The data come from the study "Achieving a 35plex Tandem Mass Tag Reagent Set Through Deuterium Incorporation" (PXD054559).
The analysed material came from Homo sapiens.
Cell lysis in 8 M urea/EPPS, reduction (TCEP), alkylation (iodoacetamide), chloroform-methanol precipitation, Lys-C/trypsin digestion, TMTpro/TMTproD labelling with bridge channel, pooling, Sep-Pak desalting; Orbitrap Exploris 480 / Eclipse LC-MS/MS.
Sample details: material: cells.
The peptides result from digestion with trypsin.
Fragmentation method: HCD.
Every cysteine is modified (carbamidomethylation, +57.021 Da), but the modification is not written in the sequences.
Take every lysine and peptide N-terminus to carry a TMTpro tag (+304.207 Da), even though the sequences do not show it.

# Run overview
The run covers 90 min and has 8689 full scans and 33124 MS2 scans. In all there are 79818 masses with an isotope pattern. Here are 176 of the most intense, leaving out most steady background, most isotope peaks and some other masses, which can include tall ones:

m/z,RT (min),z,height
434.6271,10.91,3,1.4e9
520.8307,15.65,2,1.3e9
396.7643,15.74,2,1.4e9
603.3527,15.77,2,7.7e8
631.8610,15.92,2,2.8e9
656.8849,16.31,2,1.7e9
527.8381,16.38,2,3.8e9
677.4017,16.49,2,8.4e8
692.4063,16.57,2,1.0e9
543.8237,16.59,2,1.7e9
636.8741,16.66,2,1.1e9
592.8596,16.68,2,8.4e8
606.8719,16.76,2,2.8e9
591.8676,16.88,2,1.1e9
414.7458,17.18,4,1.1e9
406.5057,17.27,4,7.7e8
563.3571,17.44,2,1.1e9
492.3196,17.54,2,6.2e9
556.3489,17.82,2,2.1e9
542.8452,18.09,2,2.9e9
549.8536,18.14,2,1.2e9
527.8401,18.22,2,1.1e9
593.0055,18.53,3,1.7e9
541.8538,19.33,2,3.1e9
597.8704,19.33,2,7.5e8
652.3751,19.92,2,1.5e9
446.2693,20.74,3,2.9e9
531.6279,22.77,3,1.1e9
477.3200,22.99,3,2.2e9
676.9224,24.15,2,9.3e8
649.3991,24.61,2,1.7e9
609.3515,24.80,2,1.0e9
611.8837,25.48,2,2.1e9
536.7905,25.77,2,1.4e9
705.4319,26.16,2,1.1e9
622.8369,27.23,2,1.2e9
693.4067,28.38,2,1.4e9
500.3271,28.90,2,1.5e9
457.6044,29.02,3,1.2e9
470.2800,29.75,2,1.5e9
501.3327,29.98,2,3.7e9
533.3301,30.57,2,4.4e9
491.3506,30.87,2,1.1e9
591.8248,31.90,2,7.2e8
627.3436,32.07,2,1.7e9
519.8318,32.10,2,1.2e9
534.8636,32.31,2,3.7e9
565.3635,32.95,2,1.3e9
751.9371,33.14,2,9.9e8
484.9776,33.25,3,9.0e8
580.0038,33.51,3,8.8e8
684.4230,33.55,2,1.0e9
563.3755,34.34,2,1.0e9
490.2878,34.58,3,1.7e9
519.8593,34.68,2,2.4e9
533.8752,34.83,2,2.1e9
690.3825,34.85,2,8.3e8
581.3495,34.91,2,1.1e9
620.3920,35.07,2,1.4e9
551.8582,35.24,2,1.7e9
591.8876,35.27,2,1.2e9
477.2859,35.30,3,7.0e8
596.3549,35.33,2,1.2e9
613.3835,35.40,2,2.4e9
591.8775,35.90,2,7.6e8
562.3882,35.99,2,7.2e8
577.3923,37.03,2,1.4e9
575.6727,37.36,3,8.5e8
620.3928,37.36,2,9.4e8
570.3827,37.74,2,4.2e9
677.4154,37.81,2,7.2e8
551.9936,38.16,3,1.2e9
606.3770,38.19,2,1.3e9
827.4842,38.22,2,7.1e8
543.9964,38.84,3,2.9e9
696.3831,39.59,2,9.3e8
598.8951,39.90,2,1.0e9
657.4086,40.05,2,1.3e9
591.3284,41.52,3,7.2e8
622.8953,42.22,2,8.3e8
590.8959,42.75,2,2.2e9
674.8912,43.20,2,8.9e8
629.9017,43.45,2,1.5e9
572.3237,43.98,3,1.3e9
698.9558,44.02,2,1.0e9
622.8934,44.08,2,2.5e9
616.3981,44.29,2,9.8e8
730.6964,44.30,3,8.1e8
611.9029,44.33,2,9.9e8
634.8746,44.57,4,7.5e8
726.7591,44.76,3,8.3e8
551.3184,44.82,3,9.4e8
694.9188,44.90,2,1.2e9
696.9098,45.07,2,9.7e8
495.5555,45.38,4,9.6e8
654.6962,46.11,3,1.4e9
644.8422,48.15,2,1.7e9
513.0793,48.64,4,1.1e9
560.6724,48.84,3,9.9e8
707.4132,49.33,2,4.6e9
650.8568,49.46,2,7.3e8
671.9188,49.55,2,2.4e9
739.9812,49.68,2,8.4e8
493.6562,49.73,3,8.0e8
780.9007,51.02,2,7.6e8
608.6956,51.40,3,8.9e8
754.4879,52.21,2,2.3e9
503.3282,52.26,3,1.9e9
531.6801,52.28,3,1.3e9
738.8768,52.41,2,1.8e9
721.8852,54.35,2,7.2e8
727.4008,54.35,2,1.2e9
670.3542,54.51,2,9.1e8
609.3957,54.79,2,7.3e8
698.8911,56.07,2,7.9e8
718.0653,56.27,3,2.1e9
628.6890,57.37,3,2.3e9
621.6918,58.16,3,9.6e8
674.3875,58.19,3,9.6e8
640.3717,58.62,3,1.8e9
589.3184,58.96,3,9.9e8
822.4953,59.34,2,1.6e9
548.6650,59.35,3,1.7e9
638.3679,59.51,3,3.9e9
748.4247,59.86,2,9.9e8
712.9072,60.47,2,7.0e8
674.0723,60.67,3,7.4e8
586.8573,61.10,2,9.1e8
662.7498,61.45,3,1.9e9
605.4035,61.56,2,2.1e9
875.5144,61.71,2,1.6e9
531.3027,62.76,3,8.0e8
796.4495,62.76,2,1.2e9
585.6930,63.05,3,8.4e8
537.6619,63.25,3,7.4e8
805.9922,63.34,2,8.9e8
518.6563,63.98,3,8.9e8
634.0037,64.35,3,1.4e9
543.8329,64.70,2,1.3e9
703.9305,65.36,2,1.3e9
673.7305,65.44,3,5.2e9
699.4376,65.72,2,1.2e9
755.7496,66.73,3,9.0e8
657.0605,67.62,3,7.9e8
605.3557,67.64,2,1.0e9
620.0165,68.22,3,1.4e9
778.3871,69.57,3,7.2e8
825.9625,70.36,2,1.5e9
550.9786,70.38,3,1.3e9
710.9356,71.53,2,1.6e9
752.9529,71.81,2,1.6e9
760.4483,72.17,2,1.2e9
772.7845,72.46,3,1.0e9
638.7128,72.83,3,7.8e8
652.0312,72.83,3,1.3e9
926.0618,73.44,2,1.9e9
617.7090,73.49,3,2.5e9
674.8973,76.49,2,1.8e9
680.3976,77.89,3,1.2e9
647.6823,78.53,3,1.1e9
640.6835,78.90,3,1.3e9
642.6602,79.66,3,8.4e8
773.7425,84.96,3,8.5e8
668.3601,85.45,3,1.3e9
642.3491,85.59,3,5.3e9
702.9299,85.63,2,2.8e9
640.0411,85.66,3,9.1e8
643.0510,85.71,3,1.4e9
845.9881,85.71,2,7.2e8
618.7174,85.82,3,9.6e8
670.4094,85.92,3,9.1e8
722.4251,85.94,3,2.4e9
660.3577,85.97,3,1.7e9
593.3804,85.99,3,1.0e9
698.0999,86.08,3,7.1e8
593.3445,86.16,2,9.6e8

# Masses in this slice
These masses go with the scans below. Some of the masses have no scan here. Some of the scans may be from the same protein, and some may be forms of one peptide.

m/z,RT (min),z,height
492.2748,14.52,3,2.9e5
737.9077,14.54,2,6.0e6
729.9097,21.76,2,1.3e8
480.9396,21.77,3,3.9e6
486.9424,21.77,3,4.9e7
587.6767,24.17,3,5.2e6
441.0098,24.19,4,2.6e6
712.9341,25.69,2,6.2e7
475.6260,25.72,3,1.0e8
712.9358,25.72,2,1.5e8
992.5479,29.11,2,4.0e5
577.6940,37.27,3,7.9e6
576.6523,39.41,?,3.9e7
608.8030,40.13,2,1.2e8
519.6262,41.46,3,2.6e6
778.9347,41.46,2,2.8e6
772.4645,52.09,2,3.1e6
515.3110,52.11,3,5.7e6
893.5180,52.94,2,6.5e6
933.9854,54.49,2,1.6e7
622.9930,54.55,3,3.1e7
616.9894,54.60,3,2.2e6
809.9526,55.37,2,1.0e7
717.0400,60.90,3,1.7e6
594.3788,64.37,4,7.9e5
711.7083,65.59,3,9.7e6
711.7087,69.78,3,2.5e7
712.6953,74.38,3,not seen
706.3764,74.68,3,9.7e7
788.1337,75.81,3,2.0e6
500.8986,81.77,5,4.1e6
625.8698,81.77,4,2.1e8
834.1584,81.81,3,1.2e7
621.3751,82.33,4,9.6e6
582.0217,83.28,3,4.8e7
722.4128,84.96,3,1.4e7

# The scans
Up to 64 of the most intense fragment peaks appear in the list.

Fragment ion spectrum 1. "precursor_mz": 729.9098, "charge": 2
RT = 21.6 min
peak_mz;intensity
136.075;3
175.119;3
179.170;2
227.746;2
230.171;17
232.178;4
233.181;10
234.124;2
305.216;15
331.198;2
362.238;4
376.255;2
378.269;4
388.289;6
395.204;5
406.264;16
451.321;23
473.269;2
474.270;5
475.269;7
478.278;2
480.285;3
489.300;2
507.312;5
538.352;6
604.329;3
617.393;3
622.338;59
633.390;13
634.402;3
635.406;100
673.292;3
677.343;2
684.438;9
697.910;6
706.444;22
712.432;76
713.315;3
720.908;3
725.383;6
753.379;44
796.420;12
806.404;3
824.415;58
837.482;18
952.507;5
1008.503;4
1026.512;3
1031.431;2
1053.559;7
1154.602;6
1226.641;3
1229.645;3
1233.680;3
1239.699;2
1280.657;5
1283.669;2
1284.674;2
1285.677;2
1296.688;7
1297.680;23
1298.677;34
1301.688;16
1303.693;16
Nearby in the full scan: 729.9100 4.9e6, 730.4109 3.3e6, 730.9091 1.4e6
Sequences that fit: {"TTDMAPSK": "very high"}
Protein: Microtubule-associated protein 4 (MAP4, P27816)
Assignments:
635.406 → y3+
622.338 → b3+
824.415 → b5+
753.379 → b4+
451.321 → y1+
706.444 → y4+
837.482 → y5+
406.264 → b1+
305.216 → tag ion
796.420 → a5+
1053.559 → y7+
725.383 → a4+
538.352 → y2+
952.507 → y6+
507.312 → b2+
378.269 → a1+
1008.503 → b7+
617.393 → y3-H2O+
720.908 → parent-H2O++
604.329 → b3-H2O+
806.404 → b5-H2O+
489.300 → b2-H2O+

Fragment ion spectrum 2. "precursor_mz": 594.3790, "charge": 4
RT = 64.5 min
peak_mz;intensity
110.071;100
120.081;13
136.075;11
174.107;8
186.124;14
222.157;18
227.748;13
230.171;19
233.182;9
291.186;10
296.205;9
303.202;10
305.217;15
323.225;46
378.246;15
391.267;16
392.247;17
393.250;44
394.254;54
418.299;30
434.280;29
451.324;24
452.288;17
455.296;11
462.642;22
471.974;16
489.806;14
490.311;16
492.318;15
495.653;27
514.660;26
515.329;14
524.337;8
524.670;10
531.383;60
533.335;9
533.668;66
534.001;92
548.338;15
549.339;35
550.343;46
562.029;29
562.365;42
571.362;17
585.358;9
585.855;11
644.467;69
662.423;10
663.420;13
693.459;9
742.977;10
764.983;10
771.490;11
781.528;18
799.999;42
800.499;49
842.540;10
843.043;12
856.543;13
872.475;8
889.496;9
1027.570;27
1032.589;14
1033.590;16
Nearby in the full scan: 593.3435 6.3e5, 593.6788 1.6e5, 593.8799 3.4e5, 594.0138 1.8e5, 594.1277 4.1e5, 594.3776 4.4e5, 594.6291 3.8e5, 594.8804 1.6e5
Sequences that fit: unassigned

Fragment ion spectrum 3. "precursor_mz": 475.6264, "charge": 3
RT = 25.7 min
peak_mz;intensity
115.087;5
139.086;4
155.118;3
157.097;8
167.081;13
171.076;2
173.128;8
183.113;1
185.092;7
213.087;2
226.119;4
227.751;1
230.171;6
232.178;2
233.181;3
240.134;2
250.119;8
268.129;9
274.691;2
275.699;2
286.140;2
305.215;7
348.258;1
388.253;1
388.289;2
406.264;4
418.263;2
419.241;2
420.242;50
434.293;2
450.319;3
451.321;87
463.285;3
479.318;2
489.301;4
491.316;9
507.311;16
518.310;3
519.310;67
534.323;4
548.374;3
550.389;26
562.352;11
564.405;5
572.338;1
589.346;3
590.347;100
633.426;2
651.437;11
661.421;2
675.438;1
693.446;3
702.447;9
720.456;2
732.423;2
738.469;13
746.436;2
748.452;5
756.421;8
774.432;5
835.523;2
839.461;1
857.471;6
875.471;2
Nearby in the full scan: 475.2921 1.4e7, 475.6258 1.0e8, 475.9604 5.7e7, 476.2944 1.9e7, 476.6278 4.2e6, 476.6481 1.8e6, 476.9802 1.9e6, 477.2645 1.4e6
Sequences that fit: {"DVAPSTVK": "very high"}
Protein: Microtubule-associated protein 4 (MAP4, P27816)
Assignments:
590.347 → b3+
451.321 → y1+
519.310 → b2+
420.242 → b1+
550.389 → y2+
738.469 → y4+
167.081 → internal PS-H2O
651.437 → y3+
562.352 → a3+
268.129 → internal PST-H2O
491.316 → a2+
756.421 → b5-H2O+
157.097 → internal PS-CO
185.092 → internal PS
305.215 → tag ion
857.471 → b6-H2O+
774.432 → b5+
633.426 → y3-H2O+
835.523 → y5+
720.456 → y4-H2O+
286.140 → internal PST
275.699 → y2++
746.436 → a5+
418.263 → y5++
434.293 → y1-NH3+
572.338 → b3-H2O+

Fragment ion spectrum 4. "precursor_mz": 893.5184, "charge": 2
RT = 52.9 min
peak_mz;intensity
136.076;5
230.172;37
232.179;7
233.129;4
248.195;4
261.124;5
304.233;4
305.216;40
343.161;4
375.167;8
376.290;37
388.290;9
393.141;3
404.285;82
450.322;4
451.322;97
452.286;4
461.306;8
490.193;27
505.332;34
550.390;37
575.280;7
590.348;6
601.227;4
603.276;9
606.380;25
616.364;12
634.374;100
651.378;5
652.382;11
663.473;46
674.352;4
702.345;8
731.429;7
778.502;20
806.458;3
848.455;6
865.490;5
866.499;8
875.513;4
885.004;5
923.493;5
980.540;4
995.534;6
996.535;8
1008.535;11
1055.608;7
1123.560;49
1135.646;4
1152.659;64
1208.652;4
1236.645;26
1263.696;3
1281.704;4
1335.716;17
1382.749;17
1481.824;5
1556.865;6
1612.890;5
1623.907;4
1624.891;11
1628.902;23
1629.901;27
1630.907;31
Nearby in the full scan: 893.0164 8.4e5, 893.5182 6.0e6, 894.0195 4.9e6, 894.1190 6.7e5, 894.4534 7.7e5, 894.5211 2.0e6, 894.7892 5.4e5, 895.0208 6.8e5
Sequences that fit: {"VTEPYNDLVK": "very high"}
Protein: Metal transporter CNNM4 (CNNM4, Q6P4Q7)
Assignments:
634.374 → b3+
451.322 → y1+
404.285 → b1+
1152.659 → y7+
1123.560 → b7+
663.473 → y3+
305.216 → tag ion
550.390 → y2+
376.290 → a1+
505.332 → b2+
490.193 → internal PYND
1236.645 → b8+
606.380 → a3+
778.502 → y4+
1335.716 → b9+
1382.749 → y9+
616.364 → b3-H2O+
1008.535 → b6+
603.276 → internal PYNDL
702.345 → internal PYNDLV
375.167 → internal PYN
731.429 → b4+
1055.608 → y6+
136.076 → immonium Y
885.004 → parent-NH3++
261.124 → internal PY
1281.704 → y8+
1208.652 → a8+
343.161 → internal NDL
233.129 → internal PY-CO
980.540 → a6+
875.513 → y5-NH3+
1263.696 → y8-H2O+
393.141 → internal YND

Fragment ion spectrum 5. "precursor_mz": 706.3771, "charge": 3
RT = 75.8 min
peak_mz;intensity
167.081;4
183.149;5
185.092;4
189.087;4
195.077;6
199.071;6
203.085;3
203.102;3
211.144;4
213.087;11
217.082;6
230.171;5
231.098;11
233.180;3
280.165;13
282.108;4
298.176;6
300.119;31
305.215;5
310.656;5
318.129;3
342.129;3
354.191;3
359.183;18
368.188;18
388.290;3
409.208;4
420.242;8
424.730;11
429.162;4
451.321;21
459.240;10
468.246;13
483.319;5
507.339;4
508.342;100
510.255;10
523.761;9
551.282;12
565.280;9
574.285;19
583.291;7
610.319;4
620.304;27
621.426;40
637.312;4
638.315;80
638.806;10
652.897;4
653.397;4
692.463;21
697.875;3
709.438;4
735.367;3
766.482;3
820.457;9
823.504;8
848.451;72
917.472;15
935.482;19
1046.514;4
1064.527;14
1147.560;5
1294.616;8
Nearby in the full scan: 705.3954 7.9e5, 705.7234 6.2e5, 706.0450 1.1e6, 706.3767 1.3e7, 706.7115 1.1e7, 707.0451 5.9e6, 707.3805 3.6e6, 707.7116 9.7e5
Sequences that fit: {"DMSPLSETEMALGK": "very high"}
Protein: Microtubule-associated protein 4 (MAP4, P27816)
Assignments:
508.342 → y2+
638.315 → b3+
848.451 → b5+
621.426 → y3+
300.119 → internal SET-H2O
620.304 → b3-H2O+
692.463 → y4+
451.321 → y1+
935.482 → b6+
917.472 → b6-H2O+
1064.527 → b7+
280.165 → internal SPL-H2O
551.282 → b2+
213.087 → internal ET-H2O
231.098 → internal ET
820.457 → a5+
420.242 → b1+
823.504 → y5+
1294.616 → b9+
298.176 → internal SPL
199.071 → internal SE-H2O
217.082 → internal SE
1147.560 → b8-H2O+
183.149 → internal PL-CO
305.215 → tag ion
189.087 → internal SE-CO
211.144 → internal PL
1046.514 → b7-H2O+
610.319 → a3+
185.092 → internal SP
167.081 → internal SP-H2O
735.367 → b4+
203.102 → internal ET-CO
203.085 → internal MA
318.129 → internal SET

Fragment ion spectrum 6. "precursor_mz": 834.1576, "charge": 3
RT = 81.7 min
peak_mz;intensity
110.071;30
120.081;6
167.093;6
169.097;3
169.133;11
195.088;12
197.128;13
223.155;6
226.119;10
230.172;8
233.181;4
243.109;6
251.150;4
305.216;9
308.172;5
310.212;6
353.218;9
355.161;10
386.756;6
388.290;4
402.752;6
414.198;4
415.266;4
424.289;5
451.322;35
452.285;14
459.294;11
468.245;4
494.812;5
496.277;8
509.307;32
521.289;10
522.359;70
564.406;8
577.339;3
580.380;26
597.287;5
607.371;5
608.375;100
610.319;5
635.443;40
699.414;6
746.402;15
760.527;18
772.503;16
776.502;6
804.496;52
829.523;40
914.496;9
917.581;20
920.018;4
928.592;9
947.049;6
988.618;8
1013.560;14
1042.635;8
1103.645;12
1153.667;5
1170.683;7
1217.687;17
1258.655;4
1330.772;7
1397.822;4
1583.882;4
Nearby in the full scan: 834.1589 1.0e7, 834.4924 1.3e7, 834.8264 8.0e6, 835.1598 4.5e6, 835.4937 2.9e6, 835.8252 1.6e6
Sequences that fit: {"FGVPVIADGGIQNVGHIAK": "very high"}
Protein: Inosine-5'-monophosphate dehydrogenase 2 (IMPDH2, P12268)
Assignments:
608.375 → b3+
522.359 → y2+
804.496 → b5+
829.523 → y5+
635.443 → y3+
451.322 → y1+
509.307 → b2+
110.071 → immonium H
580.380 → a3+
917.581 → b6+
1217.687 → b10+
772.503 → y4+
452.285 → b1+
197.128 → internal VP
1103.645 → b8+
195.088 → internal GH
169.133 → internal VP-CO
305.216 → tag ion
353.218 → internal GVPV
928.592 → y6+
1042.635 → y7+
988.618 → b7+
496.277 → internal PVIAD
1330.772 → b11+
167.093 → internal GH-CO
947.049 → y16++
386.756 → y4++
223.155 → internal HI-CO
120.081 → immonium F
776.502 → a5+
243.109 → internal QN
699.414 → y11++
310.212 → internal PVI
424.289 → a1+
308.172 → internal GHI
1153.667 → y8-NH3+
1583.882 → y13+
415.266 → y5++
1397.822 → y11+
251.150 → internal HI
577.339 → y8-NH3++

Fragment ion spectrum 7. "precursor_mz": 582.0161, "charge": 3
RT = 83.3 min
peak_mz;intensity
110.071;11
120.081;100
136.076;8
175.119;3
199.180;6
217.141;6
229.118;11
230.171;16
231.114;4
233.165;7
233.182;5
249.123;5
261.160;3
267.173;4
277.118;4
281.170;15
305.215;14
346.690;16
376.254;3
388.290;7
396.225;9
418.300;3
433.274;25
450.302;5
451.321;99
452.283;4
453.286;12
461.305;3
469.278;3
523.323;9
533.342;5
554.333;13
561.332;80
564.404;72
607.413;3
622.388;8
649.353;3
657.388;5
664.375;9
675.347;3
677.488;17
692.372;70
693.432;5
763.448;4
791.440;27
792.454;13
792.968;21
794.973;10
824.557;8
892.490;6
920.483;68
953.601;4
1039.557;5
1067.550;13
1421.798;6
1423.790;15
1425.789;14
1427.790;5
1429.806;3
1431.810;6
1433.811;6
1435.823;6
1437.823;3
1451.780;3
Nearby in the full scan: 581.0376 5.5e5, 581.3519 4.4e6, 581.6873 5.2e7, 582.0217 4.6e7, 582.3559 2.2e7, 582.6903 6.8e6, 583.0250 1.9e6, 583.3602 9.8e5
Sequences that fit: {"QQMVEFLIK": "very high"}
Protein: Ankyrin repeat domain-containing protein 26 (ANKRD26, Q9UPS8)
Assignments:
120.081 → immonium F
451.321 → y1+
561.332 → b2+
564.404 → y2+
692.372 → b3+
920.483 → b5+
791.440 → b4+
433.274 → b1+
677.488 → y3+
305.215 → tag ion
1067.550 → b6+
229.118 → internal VE
664.375 → a3+
824.557 → y4+
233.165 → internal FL-CO
892.490 → a5+
533.342 → a2+
249.123 → internal EF-CO
1039.557 → a6+
277.118 → internal EF
953.601 → y5+
231.114 → internal MV
763.448 → a4+
675.347 → b3-NH3+
261.160 → internal FL

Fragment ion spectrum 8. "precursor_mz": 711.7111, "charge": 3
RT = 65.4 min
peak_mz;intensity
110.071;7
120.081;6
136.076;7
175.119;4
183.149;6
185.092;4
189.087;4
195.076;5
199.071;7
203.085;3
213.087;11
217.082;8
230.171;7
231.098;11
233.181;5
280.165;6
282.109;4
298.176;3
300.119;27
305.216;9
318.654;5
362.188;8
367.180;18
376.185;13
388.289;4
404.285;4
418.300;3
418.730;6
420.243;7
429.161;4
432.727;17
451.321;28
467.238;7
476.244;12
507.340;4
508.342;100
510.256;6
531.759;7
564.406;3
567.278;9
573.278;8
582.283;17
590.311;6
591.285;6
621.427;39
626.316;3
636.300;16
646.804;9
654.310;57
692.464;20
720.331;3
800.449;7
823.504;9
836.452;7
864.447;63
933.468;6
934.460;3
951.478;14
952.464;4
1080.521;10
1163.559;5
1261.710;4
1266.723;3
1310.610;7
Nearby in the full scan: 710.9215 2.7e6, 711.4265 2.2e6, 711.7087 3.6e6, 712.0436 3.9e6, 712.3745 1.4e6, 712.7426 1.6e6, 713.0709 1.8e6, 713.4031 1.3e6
Compared with scan 5, this peptide measures about 16.00 Da heavier. The peaks in common include scan 5's b1+, y1+, y2+, y3+, y4+ and y5+. Shifted by that mass: that scan's b2+ to 567.278, b3+ to 654.310, b5+ to 864.447, b6+ to 951.478, b7+ to 1080.521.
Sequences that fit: {"DM(ox)SPLSETEMALGK": "very high"}
Protein: Microtubule-associated protein 4 (MAP4, P27816)
Assignments:
508.342 → y2+
864.447 → b5+
654.310 → b3+
621.427 → y3+
451.321 → y1+
692.464 → y4+
636.300 → b3-H2O+
951.478 → b6+
231.098 → internal ET
213.087 → internal ET-H2O
1080.521 → b7+
823.504 → y5+
567.278 → b2+
305.216 → tag ion
217.082 → internal SE
800.449 → b5-CH4SO+
420.243 → b1+
1310.610 → b9+
199.071 → internal SE-H2O
836.452 → a5+
590.311 → b3-CH4SO+
933.468 → b6-H2O+
280.165 → internal SPL-H2O
1163.559 → b8-H2O+
185.092 → internal SP
189.087 → internal SE-CO
298.176 → internal SPL
203.085 → internal MA
626.316 → a3+

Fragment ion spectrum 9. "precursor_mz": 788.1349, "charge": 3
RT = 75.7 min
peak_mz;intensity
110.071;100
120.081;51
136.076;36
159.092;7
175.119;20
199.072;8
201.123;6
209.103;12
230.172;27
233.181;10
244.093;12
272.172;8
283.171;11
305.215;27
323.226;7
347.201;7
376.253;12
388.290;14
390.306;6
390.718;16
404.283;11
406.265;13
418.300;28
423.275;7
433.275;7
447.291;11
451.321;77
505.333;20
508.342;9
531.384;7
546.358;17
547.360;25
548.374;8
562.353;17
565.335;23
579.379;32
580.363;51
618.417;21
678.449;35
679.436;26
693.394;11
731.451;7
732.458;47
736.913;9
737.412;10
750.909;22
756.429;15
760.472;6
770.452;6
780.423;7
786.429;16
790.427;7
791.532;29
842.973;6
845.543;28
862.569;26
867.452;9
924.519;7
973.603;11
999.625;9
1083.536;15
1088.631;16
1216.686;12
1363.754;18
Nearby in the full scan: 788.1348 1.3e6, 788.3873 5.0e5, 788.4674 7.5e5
Sequences that fit: {"TVINIQDQFHAIVQK": "high"}
Protein: Ankyrin repeat domain-containing protein 26 (ANKRD26, Q9UPS8)
Assignments:
110.071 → immonium H
451.321 → y1+
120.081 → immonium F
732.458 → b4+
678.449 → y3+
579.379 → y2+
791.532 → y4+
845.543 → b5+
305.215 → tag ion
862.569 → y5+
565.335 → y7-NH3++
750.909 → b10++
618.417 → b3+
505.333 → b2+
1363.754 → b9+
562.353 → y2-NH3+
786.429 → b11++
1088.631 → b7+
406.265 → b1+
244.093 → internal QD
209.103 → internal HA
1216.686 → b8+
973.603 → b6+
999.625 → y6+
423.275 → y5-NH3++
842.973 → b12++

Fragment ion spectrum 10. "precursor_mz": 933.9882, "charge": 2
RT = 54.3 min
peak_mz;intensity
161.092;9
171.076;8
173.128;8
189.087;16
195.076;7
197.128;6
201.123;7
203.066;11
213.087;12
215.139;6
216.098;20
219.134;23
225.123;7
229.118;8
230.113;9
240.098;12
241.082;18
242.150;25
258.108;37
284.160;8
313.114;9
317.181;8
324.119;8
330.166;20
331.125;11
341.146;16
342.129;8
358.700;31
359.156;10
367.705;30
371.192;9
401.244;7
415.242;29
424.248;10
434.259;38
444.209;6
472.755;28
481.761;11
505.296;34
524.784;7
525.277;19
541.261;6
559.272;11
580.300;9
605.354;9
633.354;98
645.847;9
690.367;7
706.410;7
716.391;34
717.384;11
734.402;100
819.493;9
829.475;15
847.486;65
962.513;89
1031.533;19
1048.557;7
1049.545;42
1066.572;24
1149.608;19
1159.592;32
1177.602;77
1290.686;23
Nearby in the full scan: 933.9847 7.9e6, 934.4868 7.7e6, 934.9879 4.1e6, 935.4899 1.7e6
Sequences that fit: {"EAQTLDSQIQETSI": "very high"}
Protein: Microtubule-associated protein 4 (MAP4, P27816)
Assignments:
734.402 → b4+
633.354 → b3+
962.513 → b6+
1177.602 → b8+
847.486 → b5+
1049.545 → b7+
434.259 → b1+
258.108 → internal QE
505.296 → b2+
716.391 → b4-H2O+
1159.592 → b8-H2O+
242.150 → internal QI
1290.686 → b9+
219.134 → y2+
216.098 → internal SQ
330.166 → internal TLD
1149.608 → a8+
1031.533 → b7-H2O+
341.146 → internal QET-H2O
189.087 → internal TS
829.475 → b5-H2O+
240.098 → internal QE-H2O
203.066 → internal DS
331.125 → internal DSQ
559.272 → y5-H2O+
359.156 → internal QET
230.113 → internal QT
819.493 → a5+
161.092 → internal TS-CO
313.114 → internal DSQ-H2O
605.354 → a3+
371.192 → internal IQE
229.118 → internal LD
171.076 → internal TS-H2O
201.123 → y2-H2O+
690.367 → y6+
706.410 → a4+
197.128 → internal TL-H2O
215.139 → internal TL
444.209 → internal LDSQ

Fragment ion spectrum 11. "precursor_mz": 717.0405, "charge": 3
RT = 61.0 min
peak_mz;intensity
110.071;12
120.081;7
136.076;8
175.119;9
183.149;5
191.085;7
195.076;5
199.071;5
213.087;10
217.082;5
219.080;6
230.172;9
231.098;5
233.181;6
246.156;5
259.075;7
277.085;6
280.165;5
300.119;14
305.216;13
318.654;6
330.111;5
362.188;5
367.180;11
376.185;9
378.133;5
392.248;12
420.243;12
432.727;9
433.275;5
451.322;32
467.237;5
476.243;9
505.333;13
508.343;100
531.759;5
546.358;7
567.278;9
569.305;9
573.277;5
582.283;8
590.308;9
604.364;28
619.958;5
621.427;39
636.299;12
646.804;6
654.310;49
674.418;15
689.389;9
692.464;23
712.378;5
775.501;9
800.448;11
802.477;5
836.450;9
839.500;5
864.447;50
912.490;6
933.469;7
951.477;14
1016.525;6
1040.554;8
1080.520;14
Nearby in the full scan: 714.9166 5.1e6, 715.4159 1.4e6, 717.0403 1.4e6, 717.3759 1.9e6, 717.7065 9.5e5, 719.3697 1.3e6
Against scan 8, this peptide measures about 15.99 Da heavier. Shared peaks include that scan's b3+, b5+, b6+, b7+, y1+, y2+, y3+ and y4+. Shifted by that mass: that scan's y5+ to 839.500.
Sequences that fit: {"DM(ox)SPLSETEM(ox)ALGK": "very high"}
Protein: Microtubule-associated protein 4 (MAP4, P27816)
Assignments:
508.343 → y2+
864.447 → b5+
654.310 → b3+
621.427 → y3+
451.322 → y1+
692.464 → y4+
951.477 → b6+
1080.520 → b7+
305.216 → tag ion
392.248 → a1+
636.299 → b3-H2O+
420.243 → b1+
800.448 → b5-CH4SO+
213.087 → internal ET-H2O
567.278 → b2+
775.501 → y5-CH4SO+
590.308 → b3-CH4SO+
836.450 → a5+
191.085 → internal M(ox)A-CO
933.469 → b6-H2O+
259.075 → internal EM(ox)-H2O
1016.525 → b7-CH4SO+
277.085 → internal EM(ox)
219.080 → internal M(ox)A
217.082 → internal SE
231.098 → internal ET
199.071 → internal SE-H2O
839.500 → y5+
378.133 → internal TEM(ox)

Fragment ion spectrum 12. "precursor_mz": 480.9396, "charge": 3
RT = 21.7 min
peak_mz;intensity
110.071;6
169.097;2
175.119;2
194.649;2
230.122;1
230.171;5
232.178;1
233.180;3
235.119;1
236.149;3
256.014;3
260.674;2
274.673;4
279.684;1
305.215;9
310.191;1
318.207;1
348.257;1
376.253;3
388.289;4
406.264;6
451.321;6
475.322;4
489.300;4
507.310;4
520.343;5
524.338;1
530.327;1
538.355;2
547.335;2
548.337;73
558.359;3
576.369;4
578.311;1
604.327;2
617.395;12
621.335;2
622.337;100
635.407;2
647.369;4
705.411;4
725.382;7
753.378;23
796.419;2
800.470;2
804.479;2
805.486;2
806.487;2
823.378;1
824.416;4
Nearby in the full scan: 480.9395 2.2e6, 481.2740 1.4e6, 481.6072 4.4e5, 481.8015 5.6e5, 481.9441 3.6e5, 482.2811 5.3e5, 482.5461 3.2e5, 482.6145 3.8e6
Sequences that fit: unassigned

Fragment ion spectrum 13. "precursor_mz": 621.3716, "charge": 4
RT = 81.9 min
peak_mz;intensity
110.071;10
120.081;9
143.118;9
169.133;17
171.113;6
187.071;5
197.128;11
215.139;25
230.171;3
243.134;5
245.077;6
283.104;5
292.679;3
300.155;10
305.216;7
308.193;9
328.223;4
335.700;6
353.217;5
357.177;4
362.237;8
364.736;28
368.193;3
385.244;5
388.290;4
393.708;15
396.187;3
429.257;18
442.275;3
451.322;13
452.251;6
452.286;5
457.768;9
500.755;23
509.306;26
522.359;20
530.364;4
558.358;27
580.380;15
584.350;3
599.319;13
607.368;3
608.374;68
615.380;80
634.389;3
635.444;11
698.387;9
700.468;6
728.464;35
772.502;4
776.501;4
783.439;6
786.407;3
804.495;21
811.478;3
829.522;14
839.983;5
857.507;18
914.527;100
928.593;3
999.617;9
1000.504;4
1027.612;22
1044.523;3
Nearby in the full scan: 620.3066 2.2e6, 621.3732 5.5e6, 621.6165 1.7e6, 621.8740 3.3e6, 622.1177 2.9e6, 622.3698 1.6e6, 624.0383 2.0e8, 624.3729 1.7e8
Against scan 6, the neutral mass is about 17.99 Da lighter. Shared peaks include scan 6's b3+, b5+, y1+, y2+, y3+, y4+, y5+ and y6+.
Sequences that fit: {"FGVPVIAD(-h2o)GGIQNVGHIAK": "moderate"}
Protein: Inosine-5'-monophosphate dehydrogenase 2 (IMPDH2, P12268), if the peptide is right
Assignments:
608.374 → b3+
509.306 → b2+
804.495 → b5+
522.359 → y2+
580.380 → a3+
829.522 → y5+
451.322 → y1+
635.444 → y3+
110.071 → immonium H
120.081 → immonium F
305.216 → tag ion
783.439 → y13++
452.286 → b1+
839.983 → y14++
353.217 → internal GVPV
283.104 → internal AD(-h2o)GG
772.502 → y4+
776.501 → a5+
928.593 → y6+

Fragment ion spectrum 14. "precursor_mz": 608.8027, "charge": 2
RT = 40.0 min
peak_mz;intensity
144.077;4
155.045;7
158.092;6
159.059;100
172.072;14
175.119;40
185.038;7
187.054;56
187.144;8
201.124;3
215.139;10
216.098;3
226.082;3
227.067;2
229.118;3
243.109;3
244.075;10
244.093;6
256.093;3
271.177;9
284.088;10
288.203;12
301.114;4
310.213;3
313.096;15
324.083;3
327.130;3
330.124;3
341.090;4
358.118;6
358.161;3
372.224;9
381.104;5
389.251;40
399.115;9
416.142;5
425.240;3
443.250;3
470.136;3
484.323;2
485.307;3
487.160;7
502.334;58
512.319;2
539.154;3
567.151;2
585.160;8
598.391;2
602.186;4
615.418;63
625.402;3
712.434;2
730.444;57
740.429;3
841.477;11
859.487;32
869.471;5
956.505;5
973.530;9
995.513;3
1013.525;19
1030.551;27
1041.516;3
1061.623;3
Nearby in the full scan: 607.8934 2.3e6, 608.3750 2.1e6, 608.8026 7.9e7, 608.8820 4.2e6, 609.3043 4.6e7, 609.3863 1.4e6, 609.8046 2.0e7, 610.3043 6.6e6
Sequences that fit: no peptide assigned

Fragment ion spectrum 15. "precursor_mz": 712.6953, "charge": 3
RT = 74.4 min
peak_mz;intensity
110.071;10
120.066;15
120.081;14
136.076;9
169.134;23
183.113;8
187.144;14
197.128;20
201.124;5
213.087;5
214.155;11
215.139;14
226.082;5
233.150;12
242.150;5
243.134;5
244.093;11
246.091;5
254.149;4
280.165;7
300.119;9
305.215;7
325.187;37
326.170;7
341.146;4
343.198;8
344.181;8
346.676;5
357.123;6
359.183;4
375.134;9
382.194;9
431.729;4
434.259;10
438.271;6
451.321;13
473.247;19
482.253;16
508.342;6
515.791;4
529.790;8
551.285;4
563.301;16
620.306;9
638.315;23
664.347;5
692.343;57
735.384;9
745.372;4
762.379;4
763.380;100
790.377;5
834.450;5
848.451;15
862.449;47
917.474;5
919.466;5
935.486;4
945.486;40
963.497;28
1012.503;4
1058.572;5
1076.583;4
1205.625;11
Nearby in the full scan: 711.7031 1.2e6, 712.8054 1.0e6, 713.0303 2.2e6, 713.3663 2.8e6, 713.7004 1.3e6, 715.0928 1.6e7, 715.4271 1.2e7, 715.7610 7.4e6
Sequences that fit: {"EEEAVTIEMNEPVQLT": "very high"}
Protein: Proliferating cell nuclear antigen (PCNA, P12004)
Assignments:
763.380 → b4+
692.343 → b3+
862.449 → b5+
945.486 → b6-H2O+
325.187 → internal PVQ
963.497 → b6+
169.134 → internal PV-CO
197.128 → internal PV
563.301 → b2+
482.253 → y13+++
120.066 → y1+
215.139 → y2-H2O+
233.150 → y2+
214.155 → internal QL-CO
244.093 → internal NE
1205.625 → b8+
434.259 → b1+
735.384 → a4+
375.134 → internal EMN
183.113 → internal VT-H2O
343.198 → y3-H2O+
344.181 → y3-NH3+
326.170 → internal EPV
305.215 → tag ion
357.123 → internal EMN-H2O
438.271 → internal PVQL
242.150 → internal QL
664.347 → a3+
243.134 → internal IE
834.450 → a5+
1058.572 → b7-H2O+
246.091 → internal MN
226.082 → internal NE-H2O
201.124 → internal VT
1076.583 → b7+
341.146 → internal NEP
745.372 → b4-H2O+

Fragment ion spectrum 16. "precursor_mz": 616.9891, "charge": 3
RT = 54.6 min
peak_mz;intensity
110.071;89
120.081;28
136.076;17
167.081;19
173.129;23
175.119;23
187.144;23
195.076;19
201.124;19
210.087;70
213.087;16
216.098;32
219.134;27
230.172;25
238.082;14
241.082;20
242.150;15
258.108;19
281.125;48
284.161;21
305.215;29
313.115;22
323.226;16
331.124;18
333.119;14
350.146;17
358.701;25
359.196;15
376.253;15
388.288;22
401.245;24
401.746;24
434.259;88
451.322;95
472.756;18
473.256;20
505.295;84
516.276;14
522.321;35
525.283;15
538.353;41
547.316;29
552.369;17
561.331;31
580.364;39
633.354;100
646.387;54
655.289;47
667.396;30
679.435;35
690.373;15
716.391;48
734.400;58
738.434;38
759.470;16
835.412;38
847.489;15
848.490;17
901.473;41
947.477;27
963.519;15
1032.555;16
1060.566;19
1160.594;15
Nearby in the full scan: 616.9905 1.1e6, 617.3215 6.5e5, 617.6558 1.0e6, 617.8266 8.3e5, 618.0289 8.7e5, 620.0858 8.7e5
Sequences that fit: no confident match

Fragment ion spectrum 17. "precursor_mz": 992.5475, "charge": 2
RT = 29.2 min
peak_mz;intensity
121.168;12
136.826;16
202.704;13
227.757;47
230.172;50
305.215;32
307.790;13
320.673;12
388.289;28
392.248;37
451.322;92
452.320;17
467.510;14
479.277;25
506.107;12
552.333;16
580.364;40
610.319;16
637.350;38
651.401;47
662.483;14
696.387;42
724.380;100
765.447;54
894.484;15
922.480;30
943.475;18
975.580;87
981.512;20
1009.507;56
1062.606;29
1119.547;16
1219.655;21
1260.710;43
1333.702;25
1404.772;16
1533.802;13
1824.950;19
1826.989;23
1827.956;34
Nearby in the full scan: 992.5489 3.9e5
Sequences that fit: {"SSTGSPTSPLNAEK": "very high"}
Protein: Myosin light chain kinase, smooth muscle (MYLK, Q15746)
Assignments:
724.380 → b5+
451.322 → y1+
975.580 → y6+
1009.507 → b8+
765.447 → y4+
651.401 → y3+
1260.710 → y9+
696.387 → a5+
580.364 → y2+
637.350 → b4+
392.248 → b1+
305.215 → tag ion
922.480 → b7+
1062.606 → y7+
1333.702 → b11+
479.277 → b2+
1219.655 → b10+
1404.772 → y11+
610.319 → internal PTSPLN
552.333 → a3+
894.484 → a7+

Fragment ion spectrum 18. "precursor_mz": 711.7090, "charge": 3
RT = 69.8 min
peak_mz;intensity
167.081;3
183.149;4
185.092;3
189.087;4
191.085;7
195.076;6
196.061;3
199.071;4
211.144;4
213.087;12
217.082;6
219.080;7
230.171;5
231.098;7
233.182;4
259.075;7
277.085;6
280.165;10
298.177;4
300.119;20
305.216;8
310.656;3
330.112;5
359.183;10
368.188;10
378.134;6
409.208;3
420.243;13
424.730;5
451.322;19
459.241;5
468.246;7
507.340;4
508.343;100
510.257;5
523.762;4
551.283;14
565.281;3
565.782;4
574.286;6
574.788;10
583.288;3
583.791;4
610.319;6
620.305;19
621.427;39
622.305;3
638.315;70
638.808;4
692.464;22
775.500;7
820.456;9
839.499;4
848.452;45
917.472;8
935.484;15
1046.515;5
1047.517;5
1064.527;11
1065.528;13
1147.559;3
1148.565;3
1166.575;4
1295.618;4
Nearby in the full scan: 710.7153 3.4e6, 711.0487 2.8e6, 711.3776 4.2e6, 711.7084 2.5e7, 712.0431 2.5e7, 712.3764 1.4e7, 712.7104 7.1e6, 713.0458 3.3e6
The same precursor as scan 8, but 4 min later. A modification may sit on another residue here, which would move the fragments between the two sites. Shared peaks include scan 8's b1+, y1+, y2+, y3+ and y4+.
Sequences that fit: {"DMSPLSETEM(ox)ALGK": "very high"}
Protein: Microtubule-associated protein 4 (MAP4, P27816)
Assignments:
508.343 → y2+
638.315 → b3+
848.452 → b5+
621.427 → y3+
692.464 → y4+
620.305 → b3-H2O+
451.322 → y1+
935.484 → b6+
551.283 → b2+
1065.528 → b7+ isotope
420.243 → b1+
213.087 → internal ET-H2O
1064.527 → b7+
280.165 → internal SPL-H2O
820.456 → a5+
917.472 → b6-H2O+
305.216 → tag ion
259.075 → internal EM(ox)-H2O
775.500 → y5-CH4SO+
219.080 → internal MS
191.085 → internal MS-CO
231.098 → internal ET
277.085 → internal EM(ox)
610.319 → a3+
217.082 → internal SE
378.134 → internal TEM(ox)
1047.517 → b7-H2O+ isotope
1046.515 → b7-H2O+
183.149 → internal PL-CO
839.499 → y5+
189.087 → internal SE-CO
298.177 → internal SPL
199.071 → internal SE-H2O
211.144 → internal PL
1148.565 → b8-H2O+ isotope
1147.559 → b8-H2O+
185.092 → internal SP
167.081 → internal SP-H2O

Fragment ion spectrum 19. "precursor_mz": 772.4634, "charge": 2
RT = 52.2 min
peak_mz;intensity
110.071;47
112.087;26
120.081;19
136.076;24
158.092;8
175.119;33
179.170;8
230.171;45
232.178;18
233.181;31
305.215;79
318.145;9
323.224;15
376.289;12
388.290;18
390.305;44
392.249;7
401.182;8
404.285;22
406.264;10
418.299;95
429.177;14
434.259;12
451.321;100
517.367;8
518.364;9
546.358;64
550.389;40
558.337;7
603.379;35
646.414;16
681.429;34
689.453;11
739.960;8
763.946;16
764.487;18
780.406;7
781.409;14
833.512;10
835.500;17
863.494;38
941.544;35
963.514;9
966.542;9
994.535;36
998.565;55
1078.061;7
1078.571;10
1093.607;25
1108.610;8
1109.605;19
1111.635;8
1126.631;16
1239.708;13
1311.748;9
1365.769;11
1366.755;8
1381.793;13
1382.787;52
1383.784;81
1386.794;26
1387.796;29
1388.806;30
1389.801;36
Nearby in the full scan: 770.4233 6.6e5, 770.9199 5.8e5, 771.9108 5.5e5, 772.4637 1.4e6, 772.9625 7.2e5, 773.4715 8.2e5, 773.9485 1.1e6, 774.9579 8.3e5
Sequences that fit: {"LQGPYMVK": "very high"}
Protein: Elongator complex protein 3 (ELP3, Q9H9T3)
Assignments:
451.321 → y1+
418.299 → b1+
305.215 → tag ion
546.358 → b2+
998.565 → y6+
390.305 → a1+
550.389 → y2+
863.494 → b5+
994.535 → b6+
941.544 → y5+
603.379 → b3+
681.429 → y3+
1093.607 → b7+
136.076 → immonium Y
1109.605 → y7-NH3+
835.500 → a5+
763.946 → parent-NH3++
1126.631 → y7+
966.542 → a6+
318.145 → internal GPY
518.364 → a2+

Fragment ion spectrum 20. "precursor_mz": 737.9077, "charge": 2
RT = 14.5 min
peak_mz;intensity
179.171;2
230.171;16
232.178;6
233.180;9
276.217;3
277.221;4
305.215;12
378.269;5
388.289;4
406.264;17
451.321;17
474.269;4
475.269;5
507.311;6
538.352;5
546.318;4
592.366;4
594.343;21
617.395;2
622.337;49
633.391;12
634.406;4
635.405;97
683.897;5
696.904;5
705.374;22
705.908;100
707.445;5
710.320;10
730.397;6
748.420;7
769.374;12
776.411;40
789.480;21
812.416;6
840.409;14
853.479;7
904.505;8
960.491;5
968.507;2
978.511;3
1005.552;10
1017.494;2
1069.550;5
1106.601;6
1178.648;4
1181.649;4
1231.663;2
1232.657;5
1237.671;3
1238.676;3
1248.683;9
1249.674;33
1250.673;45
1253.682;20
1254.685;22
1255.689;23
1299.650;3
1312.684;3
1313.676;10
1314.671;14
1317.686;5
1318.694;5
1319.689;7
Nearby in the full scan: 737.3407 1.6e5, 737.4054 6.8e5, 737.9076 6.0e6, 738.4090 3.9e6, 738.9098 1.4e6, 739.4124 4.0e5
Against scan 1, the neutral mass is about 16.00 Da heavier. Shared peaks include scan 1's b1+, b2+, b3+, y1+, y2+ and y3+. Moved by the same mass: that scan's b4+ to 769.374, b5+ to 840.409, y5+ to 853.479, y6+ to 968.507, y7+ to 1069.550.
Sequences that fit: {"TTDM(ox)APSK": "very high"}
Protein: Microtubule-associated protein 4 (MAP4, P27816)
Assignments:
705.908 → parent-CH4SO++
635.405 → y3+
622.337 → b3+
776.411 → b5-CH4SO+
705.374 → b4-CH4SO+
789.480 → y5-CH4SO+
594.343 → a3+
451.321 → y1+
406.264 → b1+
840.409 → b5+
769.374 → b4+
305.215 → tag ion
1005.552 → y7-CH4SO+
904.505 → y6-CH4SO+
853.479 → y5+
507.311 → b2+
812.416 → a5+
538.352 → y2+
378.269 → a1+
960.491 → b7-CH4SO+
1069.550 → y7+
968.507 → y6+
617.395 → y3-H2O+

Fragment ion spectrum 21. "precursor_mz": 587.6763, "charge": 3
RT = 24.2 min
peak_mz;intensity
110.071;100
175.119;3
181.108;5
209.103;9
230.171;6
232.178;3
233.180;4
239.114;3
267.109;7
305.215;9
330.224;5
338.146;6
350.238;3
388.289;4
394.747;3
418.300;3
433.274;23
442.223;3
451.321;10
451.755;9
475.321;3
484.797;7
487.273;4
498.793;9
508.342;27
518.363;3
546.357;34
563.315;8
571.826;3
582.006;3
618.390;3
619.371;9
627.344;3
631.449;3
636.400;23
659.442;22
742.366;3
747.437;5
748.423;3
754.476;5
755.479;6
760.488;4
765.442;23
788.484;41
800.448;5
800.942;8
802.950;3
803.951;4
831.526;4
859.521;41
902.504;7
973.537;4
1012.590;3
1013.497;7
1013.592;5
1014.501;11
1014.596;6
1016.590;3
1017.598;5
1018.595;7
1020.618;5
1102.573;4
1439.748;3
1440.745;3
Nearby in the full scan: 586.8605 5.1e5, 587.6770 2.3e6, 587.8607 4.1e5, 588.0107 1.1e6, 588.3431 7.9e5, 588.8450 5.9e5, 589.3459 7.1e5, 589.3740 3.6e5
Sequences that fit: {"QLIEAHEQGK": "very high"}
Protein: Elongator complex protein 3 (ELP3, Q9H9T3)
Assignments:
110.071 → immonium H
788.484 → b4+
859.521 → b5+
546.357 → b2+
508.342 → y2+
433.274 → b1+
765.442 → y4+
636.400 → y3+
659.442 → b3+
451.321 → y1+
619.371 → y3-NH3+
209.103 → internal AH
498.793 → b6++
305.215 → tag ion
451.755 → y5++
563.315 → b7++
267.109 → internal HE
902.504 → y5+
338.146 → internal EAH
747.437 → y4-H2O+
181.108 → internal AH-CO
831.526 → a5+
973.537 → y6+
760.488 → a4+
1102.573 → y7+
487.273 → y6++
239.114 → internal HE-CO
748.423 → y4-NH3+
618.390 → y3-H2O+
627.344 → b8++
518.363 → a2+
631.449 → a3+
582.006 → parent-NH3+++

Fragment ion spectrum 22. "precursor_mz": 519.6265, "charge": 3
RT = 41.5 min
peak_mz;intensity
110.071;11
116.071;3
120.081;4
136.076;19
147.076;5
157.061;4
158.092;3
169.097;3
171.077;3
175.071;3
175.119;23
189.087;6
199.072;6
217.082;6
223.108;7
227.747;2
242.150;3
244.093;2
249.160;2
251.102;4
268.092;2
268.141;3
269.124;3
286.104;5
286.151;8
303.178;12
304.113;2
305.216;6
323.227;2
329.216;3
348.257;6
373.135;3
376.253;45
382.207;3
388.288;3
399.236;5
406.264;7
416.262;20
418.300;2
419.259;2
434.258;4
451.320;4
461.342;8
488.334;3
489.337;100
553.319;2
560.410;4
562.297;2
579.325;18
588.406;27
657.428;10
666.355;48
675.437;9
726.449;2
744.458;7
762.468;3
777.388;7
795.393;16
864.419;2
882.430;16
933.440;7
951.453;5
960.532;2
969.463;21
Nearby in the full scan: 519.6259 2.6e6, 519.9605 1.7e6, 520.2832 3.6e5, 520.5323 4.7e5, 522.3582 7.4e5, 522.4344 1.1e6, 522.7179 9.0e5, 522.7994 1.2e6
Sequences that fit: {"ALVSSESYLQR": "very high"}
Protein: Rho guanine nucleotide exchange factor 5 (ARHGEF5, Q12774)
Assignments:
489.337 → b2+
666.355 → y5+
376.253 → b1+
588.406 → b3+
175.119 → y1+
969.463 → y8+
416.262 → y3+
136.076 → immonium Y
579.325 → y4+
882.430 → y7+
795.393 → y6+
303.178 → y2+
657.428 → b4-H2O+
675.437 → b4+
286.151 → y2-NH3+
461.342 → a2+
744.458 → b5-H2O+
223.108 → internal SY-CO
777.388 → y6-H2O+
348.257 → a1+
305.216 → tag ion
189.087 → internal SE-CO
199.072 → internal SE-H2O
217.082 → internal SE
399.236 → y3-NH3+
147.076 → internal SS-CO
286.104 → internal SSE-H2O
951.453 → y8-H2O+
560.410 → a3+
157.061 → internal SS-H2O
251.102 → internal SY
175.071 → internal SS
242.150 → internal LQ
158.092 → y1-NH3+
762.468 → b5+
864.419 → y7-H2O+
304.113 → internal SSE
960.532 → b7-H2O+
562.297 → y4-NH3+

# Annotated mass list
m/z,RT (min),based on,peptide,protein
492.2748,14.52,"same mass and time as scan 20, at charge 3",TTDM(ox)APSK,MAP4
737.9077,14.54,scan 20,TTDM(ox)APSK,MAP4
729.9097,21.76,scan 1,TTDMAPSK,MAP4
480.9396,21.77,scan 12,unknown,-
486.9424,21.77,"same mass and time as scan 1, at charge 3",TTDMAPSK,MAP4
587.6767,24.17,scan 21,QLIEAHEQGK,ELP3
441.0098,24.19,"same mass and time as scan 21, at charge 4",QLIEAHEQGK,ELP3
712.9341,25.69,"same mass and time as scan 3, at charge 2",DVAPSTVK,MAP4
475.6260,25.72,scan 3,DVAPSTVK,MAP4
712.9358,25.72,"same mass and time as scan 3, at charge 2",DVAPSTVK,MAP4
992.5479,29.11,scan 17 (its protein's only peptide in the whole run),SSTGSPTSPLNAEK,MYLK (rests on one peptide)
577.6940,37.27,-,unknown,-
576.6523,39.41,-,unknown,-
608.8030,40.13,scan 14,unknown,-
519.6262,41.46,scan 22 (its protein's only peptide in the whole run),ALVSSESYLQR,ARHGEF5 (rests on one peptide)
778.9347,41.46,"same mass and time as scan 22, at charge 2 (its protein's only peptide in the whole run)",ALVSSESYLQR,ARHGEF5 (rests on one peptide)
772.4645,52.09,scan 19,LQGPYMVK,ELP3
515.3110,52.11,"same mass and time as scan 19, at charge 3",LQGPYMVK,ELP3
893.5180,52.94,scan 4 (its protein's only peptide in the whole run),VTEPYNDLVK,CNNM4 (rests on one peptide)
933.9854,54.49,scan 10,EAQTLDSQIQETSI,MAP4
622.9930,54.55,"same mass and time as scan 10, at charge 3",EAQTLDSQIQETSI,MAP4
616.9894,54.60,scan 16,unknown,-
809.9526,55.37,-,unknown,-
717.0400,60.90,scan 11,DM(ox)SPLSETEM(ox)ALGK,MAP4
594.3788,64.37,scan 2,unknown,-
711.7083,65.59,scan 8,DM(ox)SPLSETEMALGK,MAP4
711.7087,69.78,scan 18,DMSPLSETEM(ox)ALGK,MAP4
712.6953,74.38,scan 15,EEEAVTIEMNEPVQLT,PCNA
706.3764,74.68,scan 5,DMSPLSETEMALGK,MAP4
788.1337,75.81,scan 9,TVINIQDQFHAIVQK,ANKRD26
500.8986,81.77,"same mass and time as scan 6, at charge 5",FGVPVIADGGIQNVGHIAK,IMPDH2
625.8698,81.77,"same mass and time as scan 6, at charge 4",FGVPVIADGGIQNVGHIAK,IMPDH2
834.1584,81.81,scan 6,FGVPVIADGGIQNVGHIAK,IMPDH2
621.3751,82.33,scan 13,FGVPVIAD(-h2o)GGIQNVGHIAK (uncertain),"IMPDH2, if the peptide is right"
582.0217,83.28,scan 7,QQMVEFLIK,ANKRD26
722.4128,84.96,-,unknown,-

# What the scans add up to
- Scans 1, 3, 5, 8, 10, 11, 18 and 20: 4 peptides of Microtubule-associated protein 4 (MAP4, P27816). These scans cover residues 247-254, 491-498, 505-518 and 1139-1152 of its 1152 residues.
- Scans 7 and 9: 2 peptides of Ankyrin repeat domain-containing protein 26 (ANKRD26, Q9UPS8). These scans cover residues 192-200 and 1163-1177 of its 1710 residues.
- Scans 19 and 21: 2 peptides of Elongator complex protein 3 (ELP3, Q9H9T3). These scans cover residues 25-34 and 537-544 of its 547 residues.